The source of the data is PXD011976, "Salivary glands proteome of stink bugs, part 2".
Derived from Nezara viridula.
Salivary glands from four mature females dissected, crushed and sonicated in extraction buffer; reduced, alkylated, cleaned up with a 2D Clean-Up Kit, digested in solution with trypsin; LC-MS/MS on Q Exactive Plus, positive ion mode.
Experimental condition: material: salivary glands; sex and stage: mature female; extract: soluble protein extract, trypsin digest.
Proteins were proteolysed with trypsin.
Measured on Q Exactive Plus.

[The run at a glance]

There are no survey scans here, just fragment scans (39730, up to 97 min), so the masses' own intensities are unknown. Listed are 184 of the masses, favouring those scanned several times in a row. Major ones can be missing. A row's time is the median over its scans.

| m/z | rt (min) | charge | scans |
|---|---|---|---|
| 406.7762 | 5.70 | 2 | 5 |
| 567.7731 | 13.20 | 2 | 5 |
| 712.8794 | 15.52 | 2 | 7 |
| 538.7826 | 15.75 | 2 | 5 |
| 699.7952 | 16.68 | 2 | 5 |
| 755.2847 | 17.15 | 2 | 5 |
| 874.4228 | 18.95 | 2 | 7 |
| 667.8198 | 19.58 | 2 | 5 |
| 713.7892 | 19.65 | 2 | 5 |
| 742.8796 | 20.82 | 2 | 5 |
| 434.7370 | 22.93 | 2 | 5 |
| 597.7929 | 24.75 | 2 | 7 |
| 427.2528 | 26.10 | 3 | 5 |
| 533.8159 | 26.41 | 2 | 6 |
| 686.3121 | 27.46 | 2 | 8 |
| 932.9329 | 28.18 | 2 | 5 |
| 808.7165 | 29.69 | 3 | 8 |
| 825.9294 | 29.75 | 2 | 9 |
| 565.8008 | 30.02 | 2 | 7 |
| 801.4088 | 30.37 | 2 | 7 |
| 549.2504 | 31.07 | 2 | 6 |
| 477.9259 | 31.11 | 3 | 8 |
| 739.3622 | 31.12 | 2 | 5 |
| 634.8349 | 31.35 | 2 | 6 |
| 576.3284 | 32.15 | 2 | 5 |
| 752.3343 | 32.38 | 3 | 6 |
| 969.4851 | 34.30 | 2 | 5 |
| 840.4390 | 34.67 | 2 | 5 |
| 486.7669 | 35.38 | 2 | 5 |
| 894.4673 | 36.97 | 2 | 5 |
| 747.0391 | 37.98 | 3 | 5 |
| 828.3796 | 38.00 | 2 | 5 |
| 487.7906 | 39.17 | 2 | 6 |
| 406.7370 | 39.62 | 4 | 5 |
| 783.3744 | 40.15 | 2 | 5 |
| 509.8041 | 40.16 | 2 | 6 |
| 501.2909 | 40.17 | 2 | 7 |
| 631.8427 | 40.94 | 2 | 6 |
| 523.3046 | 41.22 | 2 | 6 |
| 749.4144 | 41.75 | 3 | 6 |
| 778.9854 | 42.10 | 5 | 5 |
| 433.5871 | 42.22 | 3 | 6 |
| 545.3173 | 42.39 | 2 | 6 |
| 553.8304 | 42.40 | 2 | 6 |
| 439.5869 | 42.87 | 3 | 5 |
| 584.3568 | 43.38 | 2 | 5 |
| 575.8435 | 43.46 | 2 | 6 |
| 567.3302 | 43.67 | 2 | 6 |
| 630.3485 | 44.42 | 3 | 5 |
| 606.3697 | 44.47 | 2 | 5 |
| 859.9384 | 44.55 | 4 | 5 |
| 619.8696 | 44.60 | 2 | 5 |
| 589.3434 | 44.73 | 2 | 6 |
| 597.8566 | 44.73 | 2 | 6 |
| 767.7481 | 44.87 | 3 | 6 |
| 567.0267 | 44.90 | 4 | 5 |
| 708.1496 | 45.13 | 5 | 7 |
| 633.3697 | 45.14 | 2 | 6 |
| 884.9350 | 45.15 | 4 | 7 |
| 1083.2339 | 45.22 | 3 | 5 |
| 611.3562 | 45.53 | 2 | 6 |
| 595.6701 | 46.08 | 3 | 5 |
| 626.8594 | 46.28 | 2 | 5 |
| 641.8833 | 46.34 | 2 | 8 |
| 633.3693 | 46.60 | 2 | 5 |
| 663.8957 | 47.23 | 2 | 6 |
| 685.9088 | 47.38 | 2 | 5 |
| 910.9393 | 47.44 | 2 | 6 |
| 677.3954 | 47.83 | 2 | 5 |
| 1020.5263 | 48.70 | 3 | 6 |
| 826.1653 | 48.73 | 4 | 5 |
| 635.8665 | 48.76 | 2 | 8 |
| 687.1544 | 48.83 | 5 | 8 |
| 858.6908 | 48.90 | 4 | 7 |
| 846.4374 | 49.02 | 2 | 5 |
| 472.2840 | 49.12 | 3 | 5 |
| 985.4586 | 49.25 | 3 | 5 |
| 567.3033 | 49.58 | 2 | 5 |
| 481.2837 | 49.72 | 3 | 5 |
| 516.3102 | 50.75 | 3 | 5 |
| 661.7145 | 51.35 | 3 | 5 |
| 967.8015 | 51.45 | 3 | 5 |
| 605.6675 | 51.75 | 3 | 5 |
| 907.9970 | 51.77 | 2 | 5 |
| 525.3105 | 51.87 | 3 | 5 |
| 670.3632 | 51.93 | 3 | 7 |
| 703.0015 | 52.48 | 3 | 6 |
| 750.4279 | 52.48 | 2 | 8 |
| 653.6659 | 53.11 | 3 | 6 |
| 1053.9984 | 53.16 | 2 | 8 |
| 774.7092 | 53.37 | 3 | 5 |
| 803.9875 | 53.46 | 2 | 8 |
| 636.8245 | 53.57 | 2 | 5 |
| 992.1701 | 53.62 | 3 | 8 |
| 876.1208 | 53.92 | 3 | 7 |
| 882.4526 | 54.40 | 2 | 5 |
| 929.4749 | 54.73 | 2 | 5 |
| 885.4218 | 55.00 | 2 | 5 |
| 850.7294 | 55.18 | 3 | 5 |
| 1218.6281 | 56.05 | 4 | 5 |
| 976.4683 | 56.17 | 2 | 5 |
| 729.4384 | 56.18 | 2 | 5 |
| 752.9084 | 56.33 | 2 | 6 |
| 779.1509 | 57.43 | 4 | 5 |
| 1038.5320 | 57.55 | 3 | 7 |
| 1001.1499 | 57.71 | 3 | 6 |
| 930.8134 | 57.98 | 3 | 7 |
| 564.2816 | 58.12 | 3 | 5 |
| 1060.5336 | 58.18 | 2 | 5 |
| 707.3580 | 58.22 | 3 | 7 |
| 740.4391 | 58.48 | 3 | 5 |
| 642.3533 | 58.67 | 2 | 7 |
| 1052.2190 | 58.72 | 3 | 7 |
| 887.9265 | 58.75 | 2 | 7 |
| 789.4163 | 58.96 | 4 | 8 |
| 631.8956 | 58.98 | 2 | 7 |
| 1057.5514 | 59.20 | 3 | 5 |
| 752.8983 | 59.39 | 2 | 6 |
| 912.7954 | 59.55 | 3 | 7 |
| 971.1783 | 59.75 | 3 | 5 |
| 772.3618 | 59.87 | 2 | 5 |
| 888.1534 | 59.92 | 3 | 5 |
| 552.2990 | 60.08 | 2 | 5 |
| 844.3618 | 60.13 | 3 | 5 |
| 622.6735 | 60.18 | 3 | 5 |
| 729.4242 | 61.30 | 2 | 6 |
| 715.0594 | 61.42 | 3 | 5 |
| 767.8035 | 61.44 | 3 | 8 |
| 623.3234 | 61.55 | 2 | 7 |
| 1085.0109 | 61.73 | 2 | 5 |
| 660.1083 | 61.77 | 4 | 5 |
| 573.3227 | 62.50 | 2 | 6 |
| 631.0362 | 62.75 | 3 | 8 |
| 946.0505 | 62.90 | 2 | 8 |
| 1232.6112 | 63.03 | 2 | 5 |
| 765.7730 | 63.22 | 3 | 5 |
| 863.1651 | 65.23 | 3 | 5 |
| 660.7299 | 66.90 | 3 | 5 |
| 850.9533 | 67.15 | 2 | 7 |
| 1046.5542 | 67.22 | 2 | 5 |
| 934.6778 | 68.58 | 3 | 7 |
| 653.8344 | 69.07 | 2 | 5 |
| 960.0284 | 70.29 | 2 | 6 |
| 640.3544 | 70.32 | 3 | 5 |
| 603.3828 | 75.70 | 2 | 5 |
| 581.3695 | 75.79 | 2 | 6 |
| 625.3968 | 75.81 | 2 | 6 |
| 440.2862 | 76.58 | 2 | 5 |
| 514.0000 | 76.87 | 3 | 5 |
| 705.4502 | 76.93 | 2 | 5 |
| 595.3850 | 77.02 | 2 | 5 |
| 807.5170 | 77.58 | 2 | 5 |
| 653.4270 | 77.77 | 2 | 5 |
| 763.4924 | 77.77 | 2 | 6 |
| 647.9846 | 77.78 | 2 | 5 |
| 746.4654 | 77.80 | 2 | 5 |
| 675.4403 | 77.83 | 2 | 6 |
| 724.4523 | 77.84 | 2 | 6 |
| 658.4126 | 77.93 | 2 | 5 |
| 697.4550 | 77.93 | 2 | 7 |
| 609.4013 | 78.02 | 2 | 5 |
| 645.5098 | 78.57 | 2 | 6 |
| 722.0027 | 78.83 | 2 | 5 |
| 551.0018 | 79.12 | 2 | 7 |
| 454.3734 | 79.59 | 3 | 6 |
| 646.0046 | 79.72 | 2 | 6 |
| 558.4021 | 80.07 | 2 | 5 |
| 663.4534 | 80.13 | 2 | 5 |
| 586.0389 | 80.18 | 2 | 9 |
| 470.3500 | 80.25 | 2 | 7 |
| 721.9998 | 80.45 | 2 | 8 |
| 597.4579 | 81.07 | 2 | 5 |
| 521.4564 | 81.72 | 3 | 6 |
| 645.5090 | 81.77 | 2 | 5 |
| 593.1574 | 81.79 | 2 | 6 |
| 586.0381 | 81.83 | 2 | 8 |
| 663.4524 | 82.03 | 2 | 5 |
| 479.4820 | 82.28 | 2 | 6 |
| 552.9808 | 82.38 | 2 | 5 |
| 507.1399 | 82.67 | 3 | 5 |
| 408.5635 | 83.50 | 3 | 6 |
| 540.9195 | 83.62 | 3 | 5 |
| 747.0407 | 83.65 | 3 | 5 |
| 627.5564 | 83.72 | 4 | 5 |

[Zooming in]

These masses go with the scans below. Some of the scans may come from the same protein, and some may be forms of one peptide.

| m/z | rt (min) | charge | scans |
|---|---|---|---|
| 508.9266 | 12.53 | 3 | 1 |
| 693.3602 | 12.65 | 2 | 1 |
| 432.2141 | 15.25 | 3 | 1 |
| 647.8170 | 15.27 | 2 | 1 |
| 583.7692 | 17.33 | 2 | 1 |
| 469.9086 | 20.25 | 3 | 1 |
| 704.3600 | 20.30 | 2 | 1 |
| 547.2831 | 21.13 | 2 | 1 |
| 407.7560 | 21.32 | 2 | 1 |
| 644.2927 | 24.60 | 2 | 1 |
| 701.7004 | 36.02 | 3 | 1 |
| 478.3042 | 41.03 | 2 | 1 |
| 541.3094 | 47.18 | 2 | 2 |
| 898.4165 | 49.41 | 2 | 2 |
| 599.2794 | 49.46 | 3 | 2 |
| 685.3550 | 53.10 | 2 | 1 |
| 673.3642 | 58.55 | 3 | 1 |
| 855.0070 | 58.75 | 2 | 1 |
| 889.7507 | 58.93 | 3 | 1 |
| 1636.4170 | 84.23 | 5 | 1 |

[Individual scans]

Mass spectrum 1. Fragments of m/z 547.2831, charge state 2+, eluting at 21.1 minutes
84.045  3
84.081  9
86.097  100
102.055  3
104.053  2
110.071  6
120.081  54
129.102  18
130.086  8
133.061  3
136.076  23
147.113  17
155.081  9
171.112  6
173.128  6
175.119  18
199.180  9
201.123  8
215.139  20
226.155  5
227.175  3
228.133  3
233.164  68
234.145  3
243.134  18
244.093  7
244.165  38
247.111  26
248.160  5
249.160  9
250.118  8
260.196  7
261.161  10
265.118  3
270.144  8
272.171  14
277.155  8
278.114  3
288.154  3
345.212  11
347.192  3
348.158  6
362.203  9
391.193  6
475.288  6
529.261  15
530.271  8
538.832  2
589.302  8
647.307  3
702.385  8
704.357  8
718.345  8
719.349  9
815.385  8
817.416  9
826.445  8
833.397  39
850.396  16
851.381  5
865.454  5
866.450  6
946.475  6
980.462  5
Ions assigned:
immonium E-H2O: 84.045
immonium K-NH3: 84.081
immonium L/I: 86.097
immonium E: 102.055
immonium F: 120.081
y(1)-H2O: 129.102
y(1)-NH3: 130.086
y(1): 147.113
internal IE-CO: 215.139
internal LN: 228.133
a(2): 233.164
internal IE: 243.134
internal EN: 244.093
y(2): 248.160
b(2): 261.161
y(3): 362.203
y(4): 475.288
y(6): 704.357
y(7)-H2O: 815.385
y(7): 833.397
y(8): 946.475
Candidates, best first: {"FIENDLNTK": "90%"}

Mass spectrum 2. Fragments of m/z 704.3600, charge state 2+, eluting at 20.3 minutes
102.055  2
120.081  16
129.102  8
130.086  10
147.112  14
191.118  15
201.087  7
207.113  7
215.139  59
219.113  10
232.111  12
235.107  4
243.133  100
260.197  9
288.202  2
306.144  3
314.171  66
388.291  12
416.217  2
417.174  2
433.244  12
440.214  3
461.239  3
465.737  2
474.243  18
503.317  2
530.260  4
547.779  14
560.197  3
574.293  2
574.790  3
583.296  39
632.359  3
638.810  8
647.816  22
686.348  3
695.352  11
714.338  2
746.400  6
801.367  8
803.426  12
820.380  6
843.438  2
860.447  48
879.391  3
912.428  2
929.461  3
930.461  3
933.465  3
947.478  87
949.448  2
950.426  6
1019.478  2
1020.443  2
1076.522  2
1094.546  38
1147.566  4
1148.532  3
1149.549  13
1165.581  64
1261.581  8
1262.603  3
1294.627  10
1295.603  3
Ions assigned:
immonium E: 102.055
immonium F: 120.081
y(1)-H2O: 129.102
y(1)-NH3: 130.086
y(1): 147.112
internal AF-CO: 191.118
internal EA: 201.087
internal FS-CO: 207.113
a(2): 215.139
internal AF: 219.113
internal FS: 235.107
b(2): 243.133
y(2): 260.197
internal AFS: 306.144
b(3): 314.171
y(3): 388.291
a(4): 433.244
b(4): 461.239
y(9)++: 474.243
y(4): 503.317
b(5)-H2O: 530.260
y(10)++: 547.779
y(11)-H2O++: 574.293
y(11)-H2O++ 13C: 574.790
y(11)++: 583.296
y(5): 632.359
y(12)-H2O++: 638.810
y(12)++: 647.816
precursor-H2O++: 695.352
y(6): 746.400
y(7): 803.426
y(8): 860.447
y(9)-H2O: 929.461
y(9)-H2O 13C: 930.461
y(9): 947.478
y(10): 1094.546
y(11)-H2O: 1147.566
y(11): 1165.581
y(12): 1294.627
Candidates, best first: {"IEAFSGGNEDKLK": "99%"}

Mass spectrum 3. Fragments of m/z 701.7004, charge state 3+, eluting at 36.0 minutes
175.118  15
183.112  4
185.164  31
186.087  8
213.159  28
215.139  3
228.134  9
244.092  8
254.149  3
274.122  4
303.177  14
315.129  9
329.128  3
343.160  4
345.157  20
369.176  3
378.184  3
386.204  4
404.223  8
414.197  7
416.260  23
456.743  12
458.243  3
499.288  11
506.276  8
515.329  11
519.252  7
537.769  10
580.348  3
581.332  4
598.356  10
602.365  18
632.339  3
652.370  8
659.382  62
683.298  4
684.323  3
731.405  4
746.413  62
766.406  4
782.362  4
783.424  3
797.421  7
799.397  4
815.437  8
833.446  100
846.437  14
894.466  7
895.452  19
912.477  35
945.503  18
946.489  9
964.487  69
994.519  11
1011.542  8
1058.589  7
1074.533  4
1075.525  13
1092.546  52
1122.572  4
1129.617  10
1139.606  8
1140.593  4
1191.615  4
Ions assigned:
y(1): 175.118
a(2): 185.164
internal AN: 186.087
b(2): 213.159
internal VQ: 228.134
internal NE: 244.092
y(2): 303.177
internal ANE: 315.129
internal NEV: 343.160
internal VANT: 386.204
internal VANE: 414.197
y(3): 416.260
b(5): 499.288
y(4): 515.329
y(10)-H2O++: 537.769
b(6)-H2O: 580.348
b(6)-NH3: 581.332
b(6): 598.356
y(5): 602.365
b(7)-NH3: 652.370
y(6): 659.382
y(7): 746.413
b(8)-NH3: 766.406
y(8)-H2O: 815.437
y(8): 833.446
b(9)-H2O: 894.466
b(9)-NH3: 895.452
b(9): 912.477
y(9): 964.487
b(10)-NH3: 994.519
b(10): 1011.542
y(10)-H2O: 1074.533
y(10)-NH3: 1075.525
y(10): 1092.546
b(11)-NH3: 1122.572
b(11): 1139.606
y(11): 1191.615
Candidates, best first: {"LVANTVANEVQMSSGSVIQR": "99%"}

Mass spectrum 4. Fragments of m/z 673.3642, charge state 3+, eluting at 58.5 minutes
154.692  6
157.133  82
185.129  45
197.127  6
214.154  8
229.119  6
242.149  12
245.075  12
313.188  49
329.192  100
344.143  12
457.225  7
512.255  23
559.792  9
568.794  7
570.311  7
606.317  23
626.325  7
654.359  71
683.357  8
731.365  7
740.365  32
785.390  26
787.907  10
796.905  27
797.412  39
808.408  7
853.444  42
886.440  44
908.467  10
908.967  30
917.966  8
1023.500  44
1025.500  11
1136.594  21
Ions assigned:
a(2): 157.133
b(2): 185.129
internal LQ-CO: 214.154
internal LD: 229.119
internal LQ: 242.149
internal DE: 245.075
b(3): 313.188
y(3): 329.192
internal DEV: 344.143
internal LDEV: 457.225
y(9)++: 512.255
y(10)-H2O++: 559.792
y(10)++: 568.794
y(6): 654.359
y(13)-H2O++: 731.365
y(13)++: 740.365
y(7): 785.390
y(14)-H2O++: 787.907
y(14)++: 796.905
y(14)++ 13C: 797.412
y(15)++: 853.444
y(8): 886.440
y(16)-H2O++: 908.467
y(16)-NH3++: 908.967
y(9): 1023.500
y(10): 1136.594
Candidates, best first: {"ALQLLDEVLHTMPIDGPR": "99%"}

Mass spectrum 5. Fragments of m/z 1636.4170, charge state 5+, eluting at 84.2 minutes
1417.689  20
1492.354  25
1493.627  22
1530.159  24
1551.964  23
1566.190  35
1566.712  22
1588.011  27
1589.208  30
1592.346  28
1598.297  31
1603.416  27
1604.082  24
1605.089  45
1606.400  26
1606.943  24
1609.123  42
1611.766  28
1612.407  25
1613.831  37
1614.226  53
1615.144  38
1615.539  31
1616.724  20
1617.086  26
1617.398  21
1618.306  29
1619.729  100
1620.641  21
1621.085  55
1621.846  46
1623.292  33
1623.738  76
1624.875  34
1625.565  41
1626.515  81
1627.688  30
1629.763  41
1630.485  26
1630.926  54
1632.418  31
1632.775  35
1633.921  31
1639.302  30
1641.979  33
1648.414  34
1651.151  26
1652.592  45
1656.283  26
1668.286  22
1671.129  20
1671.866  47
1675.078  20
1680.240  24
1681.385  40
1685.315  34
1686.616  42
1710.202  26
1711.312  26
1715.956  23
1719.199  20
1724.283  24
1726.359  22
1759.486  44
Ions assigned: no ion series assigned
Candidates, best first: none found

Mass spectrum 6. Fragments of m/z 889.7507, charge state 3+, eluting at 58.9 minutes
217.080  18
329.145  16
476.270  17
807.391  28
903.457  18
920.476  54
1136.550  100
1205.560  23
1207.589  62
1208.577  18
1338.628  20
Ions assigned:
internal SE: 217.080
b(3): 329.145
y(4): 476.270
y(7): 807.391
y(8)-NH3: 903.457
y(8): 920.476
y(10): 1136.550
y(22)++: 1205.560
y(11): 1207.589
y(12): 1338.628
Candidates, best first: {"QEALDAKDELSEMADTLEMATLDK": "90%"}

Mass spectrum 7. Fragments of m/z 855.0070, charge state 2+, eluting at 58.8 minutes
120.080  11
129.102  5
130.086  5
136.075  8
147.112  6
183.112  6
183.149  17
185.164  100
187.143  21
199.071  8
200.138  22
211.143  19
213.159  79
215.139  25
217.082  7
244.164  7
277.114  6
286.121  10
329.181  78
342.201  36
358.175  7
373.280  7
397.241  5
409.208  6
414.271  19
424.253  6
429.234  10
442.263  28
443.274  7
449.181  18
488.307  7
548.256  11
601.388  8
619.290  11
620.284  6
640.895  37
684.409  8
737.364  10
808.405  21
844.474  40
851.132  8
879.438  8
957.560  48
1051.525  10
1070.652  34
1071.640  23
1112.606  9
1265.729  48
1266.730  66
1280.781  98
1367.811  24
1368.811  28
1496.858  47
Ions assigned:
y(1)-H2O: 129.102
y(1)-NH3: 130.086
y(1): 147.112
internal PI-CO: 183.149
a(2): 185.164
internal ES-H2O: 199.071
internal PI: 211.143
b(2): 213.159
internal ES: 217.082
b(3): 342.201
y(3): 373.280
b(4): 429.234
y(4): 488.307
y(5): 601.388
y(11)++: 640.895
y(12)++: 684.409
y(7): 844.474
y(8): 957.560
y(9): 1070.652
y(11): 1280.781
y(12): 1367.811
y(12) 13C: 1368.811
y(13): 1496.858
Candidates, best first: {"VIESPILLNEIDLLK": "99%"}

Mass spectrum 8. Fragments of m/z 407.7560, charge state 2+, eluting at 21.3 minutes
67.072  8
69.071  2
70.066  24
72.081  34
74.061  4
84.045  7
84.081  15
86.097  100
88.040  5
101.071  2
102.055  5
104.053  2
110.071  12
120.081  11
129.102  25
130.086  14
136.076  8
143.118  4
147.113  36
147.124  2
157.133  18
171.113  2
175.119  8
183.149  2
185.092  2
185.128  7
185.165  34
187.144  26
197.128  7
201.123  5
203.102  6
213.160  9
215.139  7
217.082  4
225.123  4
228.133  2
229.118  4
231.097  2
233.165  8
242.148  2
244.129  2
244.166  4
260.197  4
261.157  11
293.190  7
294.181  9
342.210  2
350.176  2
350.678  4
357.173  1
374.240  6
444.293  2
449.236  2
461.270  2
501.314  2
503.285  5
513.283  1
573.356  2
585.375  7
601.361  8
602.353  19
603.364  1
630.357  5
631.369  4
Ions assigned:
immonium V: 72.081
immonium E-H2O: 84.045
immonium K-NH3: 84.081
immonium L/I: 86.097
immonium E: 102.055
y(1)-H2O: 129.102
y(1)-NH3: 130.086
y(1): 147.113
a(2): 185.165
internal VE-CO: 201.123
b(2): 213.160
internal LN: 228.133
internal VE: 229.118
y(2)-NH3: 244.129
y(2): 261.157
y(3): 374.240
y(4): 503.285
y(5): 602.353
Candidates, best first: {"VIVELNK": "85%"}

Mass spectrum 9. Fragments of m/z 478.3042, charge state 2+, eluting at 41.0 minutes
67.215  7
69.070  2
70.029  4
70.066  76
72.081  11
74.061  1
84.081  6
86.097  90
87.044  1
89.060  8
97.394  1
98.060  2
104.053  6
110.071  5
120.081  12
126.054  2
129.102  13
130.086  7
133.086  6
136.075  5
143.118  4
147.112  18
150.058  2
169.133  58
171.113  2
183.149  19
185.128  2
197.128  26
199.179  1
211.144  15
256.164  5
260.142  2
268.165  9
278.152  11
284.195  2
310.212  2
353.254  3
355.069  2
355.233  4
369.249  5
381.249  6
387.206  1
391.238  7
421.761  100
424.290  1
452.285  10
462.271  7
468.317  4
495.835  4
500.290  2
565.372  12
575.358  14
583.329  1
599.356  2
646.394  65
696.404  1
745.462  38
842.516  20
Ions assigned:
immonium P: 70.066
immonium V: 72.081
immonium K-NH3: 84.081
immonium L/I: 86.097
immonium M: 104.053
y(1)-H2O: 129.102
y(1)-NH3: 130.086
internal VA-CO: 143.118
y(1): 147.112
internal PV-CO: 169.133
internal VA: 171.113
a(2): 183.149
internal AL: 185.128
internal PV: 197.128
b(2): 211.144
internal ALA: 256.164
y(2)-H2O: 260.142
internal PVA: 268.165
y(2): 278.152
internal VAL: 284.195
b(3): 310.212
a(4): 353.254
internal VALA: 355.233
internal ALAL: 369.249
b(4): 381.249
y(3): 391.238
y(8)++: 421.761
internal PVALA: 452.285
y(4): 462.271
b(6): 565.372
y(5): 575.358
y(6): 646.394
y(7): 745.462
y(8): 842.516
Candidates, best first: {"IPVALALMK": "99%"}

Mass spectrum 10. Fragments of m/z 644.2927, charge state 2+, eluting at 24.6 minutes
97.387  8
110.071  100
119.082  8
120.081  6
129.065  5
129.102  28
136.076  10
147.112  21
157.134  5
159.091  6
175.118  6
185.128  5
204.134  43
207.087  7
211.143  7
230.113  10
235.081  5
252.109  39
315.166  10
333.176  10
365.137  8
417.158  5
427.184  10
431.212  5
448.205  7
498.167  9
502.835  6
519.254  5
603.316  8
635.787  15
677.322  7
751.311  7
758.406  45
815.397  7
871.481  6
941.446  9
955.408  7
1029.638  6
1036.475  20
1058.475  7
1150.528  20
Ions assigned:
immonium H: 110.071
y(1)-H2O: 129.102
y(1): 147.112
immonium W: 159.091
y(2): 204.134
b(2)-NH3: 235.081
b(2): 252.109
y(3)-H2O: 315.166
y(3): 333.176
b(3)-H2O: 365.137
y(4): 519.254
y(6): 677.322
b(7)-H2O: 751.311
b(8): 955.408
y(9): 1036.475
Candidates, best first: {"HNMDIGTWEGK": "99%"}

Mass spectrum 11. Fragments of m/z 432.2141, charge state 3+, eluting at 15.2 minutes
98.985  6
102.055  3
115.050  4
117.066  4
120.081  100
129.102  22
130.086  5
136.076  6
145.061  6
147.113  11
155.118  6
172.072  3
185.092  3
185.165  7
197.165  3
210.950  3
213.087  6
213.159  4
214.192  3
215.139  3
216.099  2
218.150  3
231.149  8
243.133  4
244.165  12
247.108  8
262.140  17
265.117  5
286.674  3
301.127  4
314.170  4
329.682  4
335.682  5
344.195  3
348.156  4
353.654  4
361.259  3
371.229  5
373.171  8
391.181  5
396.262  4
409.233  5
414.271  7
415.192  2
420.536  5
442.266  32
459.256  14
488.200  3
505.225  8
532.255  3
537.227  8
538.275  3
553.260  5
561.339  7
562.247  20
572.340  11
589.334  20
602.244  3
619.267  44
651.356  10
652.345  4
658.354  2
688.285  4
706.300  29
Ions assigned:
immonium E: 102.055
internal GG: 115.050
internal SG-CO: 117.066
immonium F: 120.081
y(1)-H2O: 129.102
y(1)-NH3: 130.086
internal SG: 145.061
y(1): 147.113
internal GN: 172.072
a(2): 214.192
internal IE-CO: 215.139
internal IE: 243.133
y(2): 262.140
internal IEA: 314.170
b(6)-H2O++: 329.682
internal EAF: 348.156
y(7)++: 353.654
b(3): 371.229
y(3)-H2O: 373.171
y(3): 391.181
a(4): 414.271
b(4): 442.266
y(4)-NH3: 488.200
y(4): 505.225
a(5): 561.339
y(5): 562.247
b(5): 589.334
y(6)-NH3: 602.244
y(6): 619.267
b(6)-H2O: 658.354
y(7)-H2O: 688.285
y(7): 706.300
Candidates, best first: {"KIEAFSGGNEDK": "99%"}

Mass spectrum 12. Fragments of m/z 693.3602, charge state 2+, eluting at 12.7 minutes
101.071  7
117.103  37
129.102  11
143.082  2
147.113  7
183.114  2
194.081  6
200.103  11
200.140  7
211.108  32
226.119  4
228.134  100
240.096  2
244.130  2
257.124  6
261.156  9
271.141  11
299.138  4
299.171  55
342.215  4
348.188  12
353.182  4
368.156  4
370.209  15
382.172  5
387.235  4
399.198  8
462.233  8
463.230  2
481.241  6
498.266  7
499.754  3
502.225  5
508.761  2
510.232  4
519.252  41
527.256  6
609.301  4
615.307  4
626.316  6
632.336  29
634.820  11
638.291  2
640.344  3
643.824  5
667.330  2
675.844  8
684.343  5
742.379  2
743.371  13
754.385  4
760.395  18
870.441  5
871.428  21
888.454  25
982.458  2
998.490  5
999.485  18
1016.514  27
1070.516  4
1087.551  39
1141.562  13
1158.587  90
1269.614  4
Ions assigned:
immonium Q: 101.071
y(1)-H2O: 129.102
internal AA: 143.082
y(1): 147.113
internal QA: 200.103
a(2): 200.140
b(2)-NH3: 211.108
b(2): 228.134
y(2)-NH3: 244.130
internal QQ: 257.124
y(2): 261.156
internal QAA: 271.141
b(3): 299.171
a(4): 342.215
y(3): 348.188
b(4)-NH3: 353.182
b(4): 370.209
internal QAAQ: 399.198
y(4): 462.233
b(5)-NH3: 481.241
b(5): 498.266
y(9)-H2O++: 499.754
y(5)-NH3: 502.225
y(9)++: 508.761
y(5): 519.252
b(6)-NH3: 609.301
y(6)-NH3: 615.307
y(6): 632.336
y(12)-H2O++: 634.820
y(12)++: 643.824
y(7)-H2O: 742.379
y(7)-NH3: 743.371
b(7): 754.385
y(7): 760.395
y(8)-H2O: 870.441
y(8)-NH3: 871.428
y(8): 888.454
y(9)-NH3: 999.485
y(9): 1016.514
y(10)-NH3: 1070.516
y(10): 1087.551
y(11)-NH3: 1141.562
y(11): 1158.587
y(12)-NH3: 1269.614
Candidates, best first: {"VQAAQQQLGNSNK": "99%"}

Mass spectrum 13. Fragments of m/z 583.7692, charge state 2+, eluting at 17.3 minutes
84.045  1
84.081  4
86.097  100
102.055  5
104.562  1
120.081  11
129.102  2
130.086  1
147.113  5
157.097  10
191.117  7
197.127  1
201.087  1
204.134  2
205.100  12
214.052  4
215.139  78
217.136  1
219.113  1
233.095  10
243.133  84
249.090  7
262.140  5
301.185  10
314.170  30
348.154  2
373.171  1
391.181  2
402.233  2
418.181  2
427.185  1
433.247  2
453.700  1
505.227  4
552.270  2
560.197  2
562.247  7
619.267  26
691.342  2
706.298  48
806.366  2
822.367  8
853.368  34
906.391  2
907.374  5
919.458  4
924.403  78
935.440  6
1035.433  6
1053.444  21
Relative to scan 11, the neutral mass is about 128.10 Da lighter. Recurring here: scan 11's y(1), y(2), y(3), y(4), y(5), y(6) and y(7). Shifted by that mass: scan 11's b(3) to 243.133 (b(2) here), b(4) to 314.170 (b(3) here).
Ions assigned:
immonium E-H2O: 84.045
immonium K-NH3: 84.081
immonium L/I: 86.097
immonium E: 102.055
immonium F: 120.081
y(1)-H2O: 129.102
y(1)-NH3: 130.086
y(1): 147.113
internal AF-CO: 191.117
internal EA: 201.087
a(2): 215.139
internal AF: 219.113
b(2): 243.133
y(2): 262.140
b(3): 314.170
internal EAF: 348.154
y(3)-H2O: 373.171
y(3): 391.181
y(8)-H2O++: 418.181
y(8)++: 427.185
y(9)-H2O++: 453.700
y(4): 505.227
y(5): 562.247
y(6): 619.267
y(7): 706.298
y(8): 853.368
y(9)-H2O: 906.391
y(9)-NH3: 907.374
y(9): 924.403
y(10)-H2O: 1035.433
y(10): 1053.444
Candidates, best first: {"IEAFSGGNEDK": "99%"}

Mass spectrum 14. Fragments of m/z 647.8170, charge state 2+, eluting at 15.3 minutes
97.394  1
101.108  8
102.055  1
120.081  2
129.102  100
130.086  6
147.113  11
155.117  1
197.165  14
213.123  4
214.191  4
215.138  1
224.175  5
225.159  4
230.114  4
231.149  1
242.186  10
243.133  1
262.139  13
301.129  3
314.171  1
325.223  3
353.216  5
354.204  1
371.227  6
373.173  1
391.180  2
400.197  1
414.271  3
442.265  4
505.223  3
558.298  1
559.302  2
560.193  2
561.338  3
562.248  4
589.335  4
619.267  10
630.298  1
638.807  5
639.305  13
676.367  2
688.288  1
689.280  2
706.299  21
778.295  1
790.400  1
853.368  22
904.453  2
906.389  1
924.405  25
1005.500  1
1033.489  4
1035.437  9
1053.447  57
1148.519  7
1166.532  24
Same neutral mass as scan 11, in a different charge state and at about the same time. The peaks in common include scan 11's b(5), y(1), y(2), y(3), y(4), y(5), y(6) and y(7).
Ions assigned:
a(1): 101.108
immonium E: 102.055
immonium F: 120.081
y(1)-H2O: 129.102
y(1)-NH3: 130.086
y(1): 147.113
a(2): 214.191
internal IE-CO: 215.138
b(2)-H2O: 224.175
b(2)-NH3: 225.159
b(2): 242.186
internal IE: 243.133
y(2): 262.139
y(6)-H2O++: 301.129
internal IEA: 314.171
b(3)-H2O: 353.216
b(3)-NH3: 354.204
b(3): 371.227
y(3)-H2O: 373.173
y(3): 391.180
a(4): 414.271
b(4): 442.265
y(4): 505.223
a(5): 561.338
y(5): 562.248
b(5): 589.335
y(6): 619.267
precursor-H2O++: 638.807
precursor-NH3++: 639.305
b(6): 676.367
y(7)-H2O: 688.288
y(7): 706.299
y(8): 853.368
b(9): 904.453
y(9)-H2O: 906.389
y(9): 924.405
a(10): 1005.500
b(10): 1033.489
y(10)-H2O: 1035.437
y(10): 1053.447
b(11): 1148.519
y(11): 1166.532
Candidates, best first: {"KIEAFSGGNEDK": "99%"}

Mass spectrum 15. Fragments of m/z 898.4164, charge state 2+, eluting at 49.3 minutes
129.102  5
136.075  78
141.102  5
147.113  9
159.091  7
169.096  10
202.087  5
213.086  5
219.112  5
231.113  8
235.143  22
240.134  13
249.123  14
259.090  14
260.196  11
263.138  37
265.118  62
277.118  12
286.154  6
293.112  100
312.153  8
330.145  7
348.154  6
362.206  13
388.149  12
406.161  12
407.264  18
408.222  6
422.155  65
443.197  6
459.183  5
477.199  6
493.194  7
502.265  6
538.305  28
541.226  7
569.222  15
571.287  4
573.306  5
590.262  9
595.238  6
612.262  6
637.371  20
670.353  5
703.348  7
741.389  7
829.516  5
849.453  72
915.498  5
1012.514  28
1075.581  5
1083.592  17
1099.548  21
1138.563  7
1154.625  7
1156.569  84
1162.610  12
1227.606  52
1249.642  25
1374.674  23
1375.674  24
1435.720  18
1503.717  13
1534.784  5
Ions assigned:
y(1)-H2O: 129.102
immonium Y: 136.075
y(1): 147.113
internal PD: 213.086
internal FA: 219.112
internal VM: 231.113
internal EF-CO: 249.123
internal EE: 259.090
y(2): 260.196
a(2): 265.118
internal EF: 277.118
b(2): 293.112
internal PDV: 312.153
internal EFA-H2O: 330.145
internal EFA: 348.154
internal EEF-H2O: 388.149
internal EEF: 406.161
y(3): 407.264
b(3): 422.155
internal PDVM: 443.197
internal EEFA: 477.199
y(4): 538.305
a(4): 541.226
b(4): 569.222
internal PDVMF: 590.262
y(5): 637.371
internal PDVMFL: 703.348
y(7): 849.453
y(8): 1012.514
y(9): 1099.548
y(10)-H2O: 1138.563
y(10): 1156.569
y(11): 1227.606
y(12): 1374.674
y(12) 13C: 1375.674
y(13): 1503.717
Candidates, best first: {"YEEFAGSYPDVMFLK": "99%"}
Looks chimeric with: YVVWSSDMSQVALLAK (2+), giving b(2) 263.138, b(3) 362.206, y(8) 829.516, y(10) 1075.581, y(11) 1162.610, y(12) 1249.642, y(13) 1435.720, y(14) 1534.784

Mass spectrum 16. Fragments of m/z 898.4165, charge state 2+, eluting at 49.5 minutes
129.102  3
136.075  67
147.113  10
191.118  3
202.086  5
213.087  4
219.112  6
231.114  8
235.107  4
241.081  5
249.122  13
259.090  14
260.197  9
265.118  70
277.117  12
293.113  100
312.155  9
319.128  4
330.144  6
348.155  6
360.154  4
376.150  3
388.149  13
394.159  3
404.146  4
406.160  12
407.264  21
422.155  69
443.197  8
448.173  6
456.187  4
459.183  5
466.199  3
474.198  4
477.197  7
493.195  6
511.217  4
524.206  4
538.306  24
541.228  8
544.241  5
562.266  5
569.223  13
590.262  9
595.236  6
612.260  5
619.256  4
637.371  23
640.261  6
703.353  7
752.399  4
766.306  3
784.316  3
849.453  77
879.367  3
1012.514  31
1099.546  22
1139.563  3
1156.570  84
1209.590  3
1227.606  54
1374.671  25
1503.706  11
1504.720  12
Same precursor as scan 15 and at about the same time. The peaks in common include that scan's y(5), y(7), y(8), y(9), y(10), y(11), y(12) and y(13).
Ions assigned:
y(1)-H2O: 129.102
immonium Y: 136.075
y(1): 147.113
internal FA-CO: 191.118
internal PD: 213.087
internal FA: 219.112
internal VM: 231.114
internal EE-H2O: 241.081
internal EF-CO: 249.122
internal EE: 259.090
y(2): 260.197
a(2): 265.118
internal EF: 277.117
b(2): 293.113
internal PDV: 312.155
internal EFA-H2O: 330.144
internal EFA: 348.155
internal YPD: 376.150
internal EEF-H2O: 388.149
a(3): 394.159
b(3)-H2O: 404.146
internal EEF: 406.160
y(3): 407.264
b(3): 422.155
internal PDVM: 443.197
internal EEFA: 477.197
y(4): 538.306
a(4): 541.228
b(4): 569.223
internal PDVMF: 590.262
y(5): 637.371
b(5): 640.261
y(6): 752.399
b(7)-H2O: 766.306
b(7): 784.316
y(7): 849.453
y(8): 1012.514
y(9): 1099.546
y(10): 1156.570
y(11)-H2O: 1209.590
y(11): 1227.606
y(12): 1374.671
y(13): 1503.706
y(13) 13C: 1504.720
Candidates, best first: {"YEEFAGSYPDVMFLK": "99%"}

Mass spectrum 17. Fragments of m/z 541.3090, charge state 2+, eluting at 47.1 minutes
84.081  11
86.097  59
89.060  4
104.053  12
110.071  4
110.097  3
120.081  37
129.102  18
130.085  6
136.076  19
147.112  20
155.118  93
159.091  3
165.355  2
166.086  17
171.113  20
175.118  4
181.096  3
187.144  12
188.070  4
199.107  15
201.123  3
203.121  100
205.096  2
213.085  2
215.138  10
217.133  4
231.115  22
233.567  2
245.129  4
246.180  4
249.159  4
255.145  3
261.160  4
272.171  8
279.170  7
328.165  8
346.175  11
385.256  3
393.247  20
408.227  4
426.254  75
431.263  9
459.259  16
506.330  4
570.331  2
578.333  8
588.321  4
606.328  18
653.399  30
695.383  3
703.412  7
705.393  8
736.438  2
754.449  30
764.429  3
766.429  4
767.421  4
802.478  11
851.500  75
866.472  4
Ions assigned:
immonium K-NH3: 84.081
immonium L/I: 86.097
immonium M: 104.053
immonium F: 120.081
y(1)-H2O: 129.102
y(1)-NH3: 130.085
y(1): 147.112
internal PT-CO: 171.113
internal PT-H2O: 181.096
internal PT: 199.107
a(2): 203.121
b(2): 231.115
y(2): 246.180
internal FI: 261.160
b(3): 328.165
internal PTF: 346.175
y(3): 393.247
internal FIF: 408.227
y(7)++: 426.254
internal PTFI: 459.259
y(4): 506.330
internal PTFIF: 606.328
y(5): 653.399
internal PTFIFV: 705.393
y(6)-H2O: 736.438
y(6): 754.449
y(7): 851.500
Candidates, best first: {"VMPTFIFVK": "99%"}

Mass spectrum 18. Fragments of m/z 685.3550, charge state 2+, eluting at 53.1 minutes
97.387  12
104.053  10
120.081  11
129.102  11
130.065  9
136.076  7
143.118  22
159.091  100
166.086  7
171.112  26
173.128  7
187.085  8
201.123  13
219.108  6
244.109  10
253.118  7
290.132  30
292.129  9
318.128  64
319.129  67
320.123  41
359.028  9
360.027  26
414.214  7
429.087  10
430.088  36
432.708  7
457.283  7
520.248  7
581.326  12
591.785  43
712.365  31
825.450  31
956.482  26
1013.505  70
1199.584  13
Ions assigned:
immonium M: 104.053
y(1)-H2O: 129.102
immonium Y: 136.076
a(2): 143.118
immonium W: 159.091
b(2): 171.112
internal WG: 244.109
b(4): 414.214
y(5): 581.326
y(10)-NH3++: 591.785
y(6): 712.365
y(7): 825.450
y(8): 956.482
y(9): 1013.505
y(10): 1199.584
Candidates, best first: {"VAWGMLMGTYLK": "99%"}

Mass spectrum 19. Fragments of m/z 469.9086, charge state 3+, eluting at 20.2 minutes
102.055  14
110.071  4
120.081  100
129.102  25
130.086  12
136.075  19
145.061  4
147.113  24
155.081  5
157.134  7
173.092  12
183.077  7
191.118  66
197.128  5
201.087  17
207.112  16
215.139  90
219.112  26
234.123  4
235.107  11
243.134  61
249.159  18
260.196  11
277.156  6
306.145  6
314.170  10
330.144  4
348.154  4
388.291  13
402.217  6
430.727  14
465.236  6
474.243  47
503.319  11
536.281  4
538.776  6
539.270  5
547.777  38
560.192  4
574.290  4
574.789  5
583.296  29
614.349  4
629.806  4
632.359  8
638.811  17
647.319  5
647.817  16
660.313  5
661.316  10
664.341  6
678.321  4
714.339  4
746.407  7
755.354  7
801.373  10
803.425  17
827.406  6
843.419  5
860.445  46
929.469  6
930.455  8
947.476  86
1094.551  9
The same neutral mass as scan 2, at another charge and at about the same time. Recurring here: scan 2's y(7), y(8), y(9), y(9)++, y(10), y(10)++, y(11)++ and y(12)++.
Ions assigned:
immonium E: 102.055
immonium F: 120.081
y(1)-H2O: 129.102
y(1)-NH3: 130.086
internal SG: 145.061
y(1): 147.113
internal EA-CO: 173.092
internal EA-H2O: 183.077
internal AF-CO: 191.118
internal EA: 201.087
internal FS-CO: 207.112
a(2): 215.139
internal AF: 219.112
internal FS: 235.107
b(2): 243.134
y(2): 260.196
internal AFS: 306.145
b(3): 314.170
internal EAF-H2O: 330.144
internal EAF: 348.154
y(3): 388.291
y(7)++: 402.217
y(8)++: 430.727
y(9)-H2O++: 465.236
y(9)++: 474.243
y(4): 503.319
y(10)-H2O++: 538.776
y(10)++: 547.777
y(11)-H2O++: 574.290
y(11)-H2O++ 13C: 574.789
y(11)++: 583.296
y(5)-H2O: 614.349
y(5): 632.359
y(12)-H2O++: 638.811
y(12)++: 647.817
y(6): 746.407
y(7): 803.425
y(8)-NH3: 843.419
y(8): 860.445
y(9)-H2O: 929.469
y(9)-NH3: 930.455
y(9): 947.476
y(10): 1094.551
Candidates, best first: {"IEAFSGGNEDKLK": "99%"}

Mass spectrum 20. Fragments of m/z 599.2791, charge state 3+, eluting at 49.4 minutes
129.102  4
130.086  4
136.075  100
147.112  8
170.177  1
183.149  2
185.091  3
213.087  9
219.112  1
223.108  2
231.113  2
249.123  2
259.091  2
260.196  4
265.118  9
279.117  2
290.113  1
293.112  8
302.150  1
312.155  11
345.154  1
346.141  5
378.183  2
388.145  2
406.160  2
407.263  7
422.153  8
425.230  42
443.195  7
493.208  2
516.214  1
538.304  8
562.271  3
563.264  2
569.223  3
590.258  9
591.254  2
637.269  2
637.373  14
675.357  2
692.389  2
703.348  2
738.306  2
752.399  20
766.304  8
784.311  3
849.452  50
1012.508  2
The same neutral mass as scan 15, at another charge and at about the same time. The peaks in common include scan 15's b(4), y(1), y(2), y(3), y(4), y(5), y(7) and y(8).
Ions assigned:
y(1)-H2O: 129.102
y(1)-NH3: 130.086
immonium Y: 136.075
y(1): 147.112
internal PD-CO: 185.091
internal PD: 213.087
internal FA: 219.112
internal EE: 259.091
y(2): 260.196
a(2): 265.118
internal MF: 279.117
b(2): 293.112
internal PDV: 312.155
internal DVM: 346.141
internal VMF: 378.183
internal EEF: 406.160
y(3): 407.263
b(3): 422.153
y(7)++: 425.230
internal PDVM: 443.195
internal DVMF: 493.208
y(4): 538.304
b(4): 569.223
internal PDVMF: 590.258
y(5): 637.373
internal PDVMFL: 703.348
y(6): 752.399
b(7)-H2O: 766.304
b(7): 784.311
y(7): 849.452
y(8): 1012.508
Candidates, best first: {"YEEFAGSYPDVMFLK": "99%"}

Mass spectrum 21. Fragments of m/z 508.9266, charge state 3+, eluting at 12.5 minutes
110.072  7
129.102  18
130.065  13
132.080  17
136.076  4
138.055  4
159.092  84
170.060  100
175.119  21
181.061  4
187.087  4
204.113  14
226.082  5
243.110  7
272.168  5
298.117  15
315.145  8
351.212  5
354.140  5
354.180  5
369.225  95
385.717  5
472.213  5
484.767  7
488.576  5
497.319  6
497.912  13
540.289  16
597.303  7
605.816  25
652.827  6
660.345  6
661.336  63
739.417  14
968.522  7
Ions assigned:
immonium W: 159.092
y(1): 175.119
internal QN: 243.110
y(2): 272.168
b(2)-NH3: 298.117
b(2): 315.145
y(3)-H2O: 351.212
y(3): 369.225
internal QNQT: 472.213
y(8)++: 484.767
y(4): 497.319
y(9)-NH3++: 540.289
y(10)-NH3++: 597.303
y(10)++: 605.816
y(11)-NH3++: 661.336
y(6): 739.417
y(8): 968.522
Candidates, best first: {"WQNQTQNQKPPR": "99%"}

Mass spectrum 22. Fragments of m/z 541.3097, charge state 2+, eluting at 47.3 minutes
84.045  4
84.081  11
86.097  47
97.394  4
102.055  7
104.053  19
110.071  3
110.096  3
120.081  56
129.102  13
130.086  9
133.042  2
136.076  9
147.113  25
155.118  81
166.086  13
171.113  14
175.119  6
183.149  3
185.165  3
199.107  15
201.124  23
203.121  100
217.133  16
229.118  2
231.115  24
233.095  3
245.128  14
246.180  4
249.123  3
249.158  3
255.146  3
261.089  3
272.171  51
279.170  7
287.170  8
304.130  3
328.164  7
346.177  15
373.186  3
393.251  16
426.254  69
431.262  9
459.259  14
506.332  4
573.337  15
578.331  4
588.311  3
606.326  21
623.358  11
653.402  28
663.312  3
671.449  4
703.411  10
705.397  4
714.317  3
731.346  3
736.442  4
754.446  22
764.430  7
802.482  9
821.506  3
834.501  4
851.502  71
The same precursor as scan 17 and at about the same time. Shared peaks include scan 17's y(1), y(2), y(3), y(4), y(5), y(6), y(7) and y(7)++.
Ions assigned:
immonium K-NH3: 84.081
immonium L/I: 86.097
immonium M: 104.053
immonium F: 120.081
y(1)-H2O: 129.102
y(1)-NH3: 130.086
y(1): 147.113
internal PT-CO: 171.113
internal PT: 199.107
a(2): 203.121
b(2): 231.115
y(2): 246.180
internal TF: 249.123
b(3): 328.164
internal PTF: 346.177
y(3): 393.251
y(7)++: 426.254
internal PTFI: 459.259
y(4): 506.332
internal PTFIF: 606.326
y(5): 653.402
internal PTFIFV: 705.397
y(6)-H2O: 736.442
y(6): 754.446
y(7): 851.502
Candidates, best first: {"VMPTFIFVK": "99%"}

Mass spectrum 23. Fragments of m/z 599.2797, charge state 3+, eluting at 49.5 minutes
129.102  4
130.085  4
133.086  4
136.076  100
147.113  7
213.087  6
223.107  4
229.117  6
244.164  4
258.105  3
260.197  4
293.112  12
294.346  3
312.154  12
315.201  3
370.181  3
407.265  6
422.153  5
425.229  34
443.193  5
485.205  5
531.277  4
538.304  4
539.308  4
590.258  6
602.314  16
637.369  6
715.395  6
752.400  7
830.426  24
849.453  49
The same neutral mass as scan 15, at another charge and at about the same time. The peaks in common include that scan's b(2), b(3), y(1), y(2), y(3), y(4), y(5) and y(7).
Ions assigned:
y(1)-H2O: 129.102
y(1)-NH3: 130.085
immonium Y: 136.076
y(1): 147.113
internal PD: 213.087
y(2): 260.197
b(2): 293.112
internal PDV: 312.154
y(3): 407.265
b(3): 422.153
y(7)++: 425.229
internal PDVM: 443.193
y(4): 538.304
y(5): 637.369
y(6): 752.400
y(7): 849.453
Candidates, best first: {"YEEFAGSYPDVMFLK": "99%"}

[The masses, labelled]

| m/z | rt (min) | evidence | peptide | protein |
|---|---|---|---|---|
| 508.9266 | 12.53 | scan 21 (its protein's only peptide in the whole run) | WQNQTQNQKPPR | Survival of motor neuron-related-splicing factor 30 (A0A9P0E642) (rests on one peptide) |
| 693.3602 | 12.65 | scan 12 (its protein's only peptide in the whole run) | VQAAQQQLGNSNK | Calcium channel flower (A0A9P0H0W9) (rests on one peptide) |
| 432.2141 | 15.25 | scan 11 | KIEAFSGGNEDK | Thioredoxin (A0A9P0ECL2) |
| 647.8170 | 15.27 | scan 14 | KIEAFSGGNEDK | Thioredoxin (A0A9P0ECL2) |
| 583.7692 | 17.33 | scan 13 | IEAFSGGNEDK | Thioredoxin (A0A9P0ECL2) |
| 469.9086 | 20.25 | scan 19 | IEAFSGGNEDKLK | Thioredoxin (A0A9P0ECL2) |
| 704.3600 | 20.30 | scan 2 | IEAFSGGNEDKLK | Thioredoxin (A0A9P0ECL2) |
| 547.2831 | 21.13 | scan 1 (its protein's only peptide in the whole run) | FIENDLNTK | Ribosome biogenesis protein NOP53 (A0A9P0HRC8) (rests on one peptide) |
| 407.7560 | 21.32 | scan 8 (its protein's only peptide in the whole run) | VIVELNK | THO complex subunit 2 (A0A9P0HCD7) (rests on one peptide) |
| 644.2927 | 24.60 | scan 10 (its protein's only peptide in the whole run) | HNMDIGTWEGK | YTH domain-containing protein (A0A9P0HKB3) (rests on one peptide) |
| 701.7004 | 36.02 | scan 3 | LVANTVANEVQMSSGSVIQR | Uncharacterized protein (A0A9P0ECZ3) |
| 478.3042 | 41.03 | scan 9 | IPVALALMK | Uncharacterized protein (A0A9P0ECZ3) |
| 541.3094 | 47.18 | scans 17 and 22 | VMPTFIFVK | Thioredoxin (A0A9P0ECL2) |
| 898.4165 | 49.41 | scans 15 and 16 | YEEFAGSYPDVMFLK | Thioredoxin (A0A9P0ECL2) |
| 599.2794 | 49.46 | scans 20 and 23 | YEEFAGSYPDVMFLK | Thioredoxin (A0A9P0ECL2) |
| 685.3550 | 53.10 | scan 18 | VAWGMLMGTYLK | Uncharacterized protein (A0A9P0ECZ3) |
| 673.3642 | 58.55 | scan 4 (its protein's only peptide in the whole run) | ALQLLDEVLHTMPIDGPR | Mothers against decapentaplegic homolog (A0A9P0MPP9) (rests on one peptide) |
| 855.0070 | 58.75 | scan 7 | VIESPILLNEIDLLK | Dynactin subunit 1 (A0A9P0H6G4) |
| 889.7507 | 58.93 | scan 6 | QEALDAKDELSEMADTLEMATLDK | Dynactin subunit 1 (A0A9P0H6G4) |
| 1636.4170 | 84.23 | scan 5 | unknown | - |

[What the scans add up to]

- Scans 2, 11, 13, 14, 15, 16, 17, 19, 20, 22 and 23: 5 peptides of Thioredoxin (NEZAVI_LOCUS3289, A0A9P0ECL2). These scans cover residues 42-56, 73-81 and 85-98 of its 105 residues.
- Scans 3, 9 and 18: 3 peptides of Uncharacterized protein (NEZAVI_LOCUS3451, A0A9P0ECZ3). These scans cover residues 160-171, 255-274 and 640-648 of its 706 residues.
- Scans 6 and 7: 2 peptides of Dynactin subunit 1 (NEZAVI_LOCUS6326, A0A9P0H6G4). These scans cover residues 271-294 and 1045-1059 of its 1239 residues.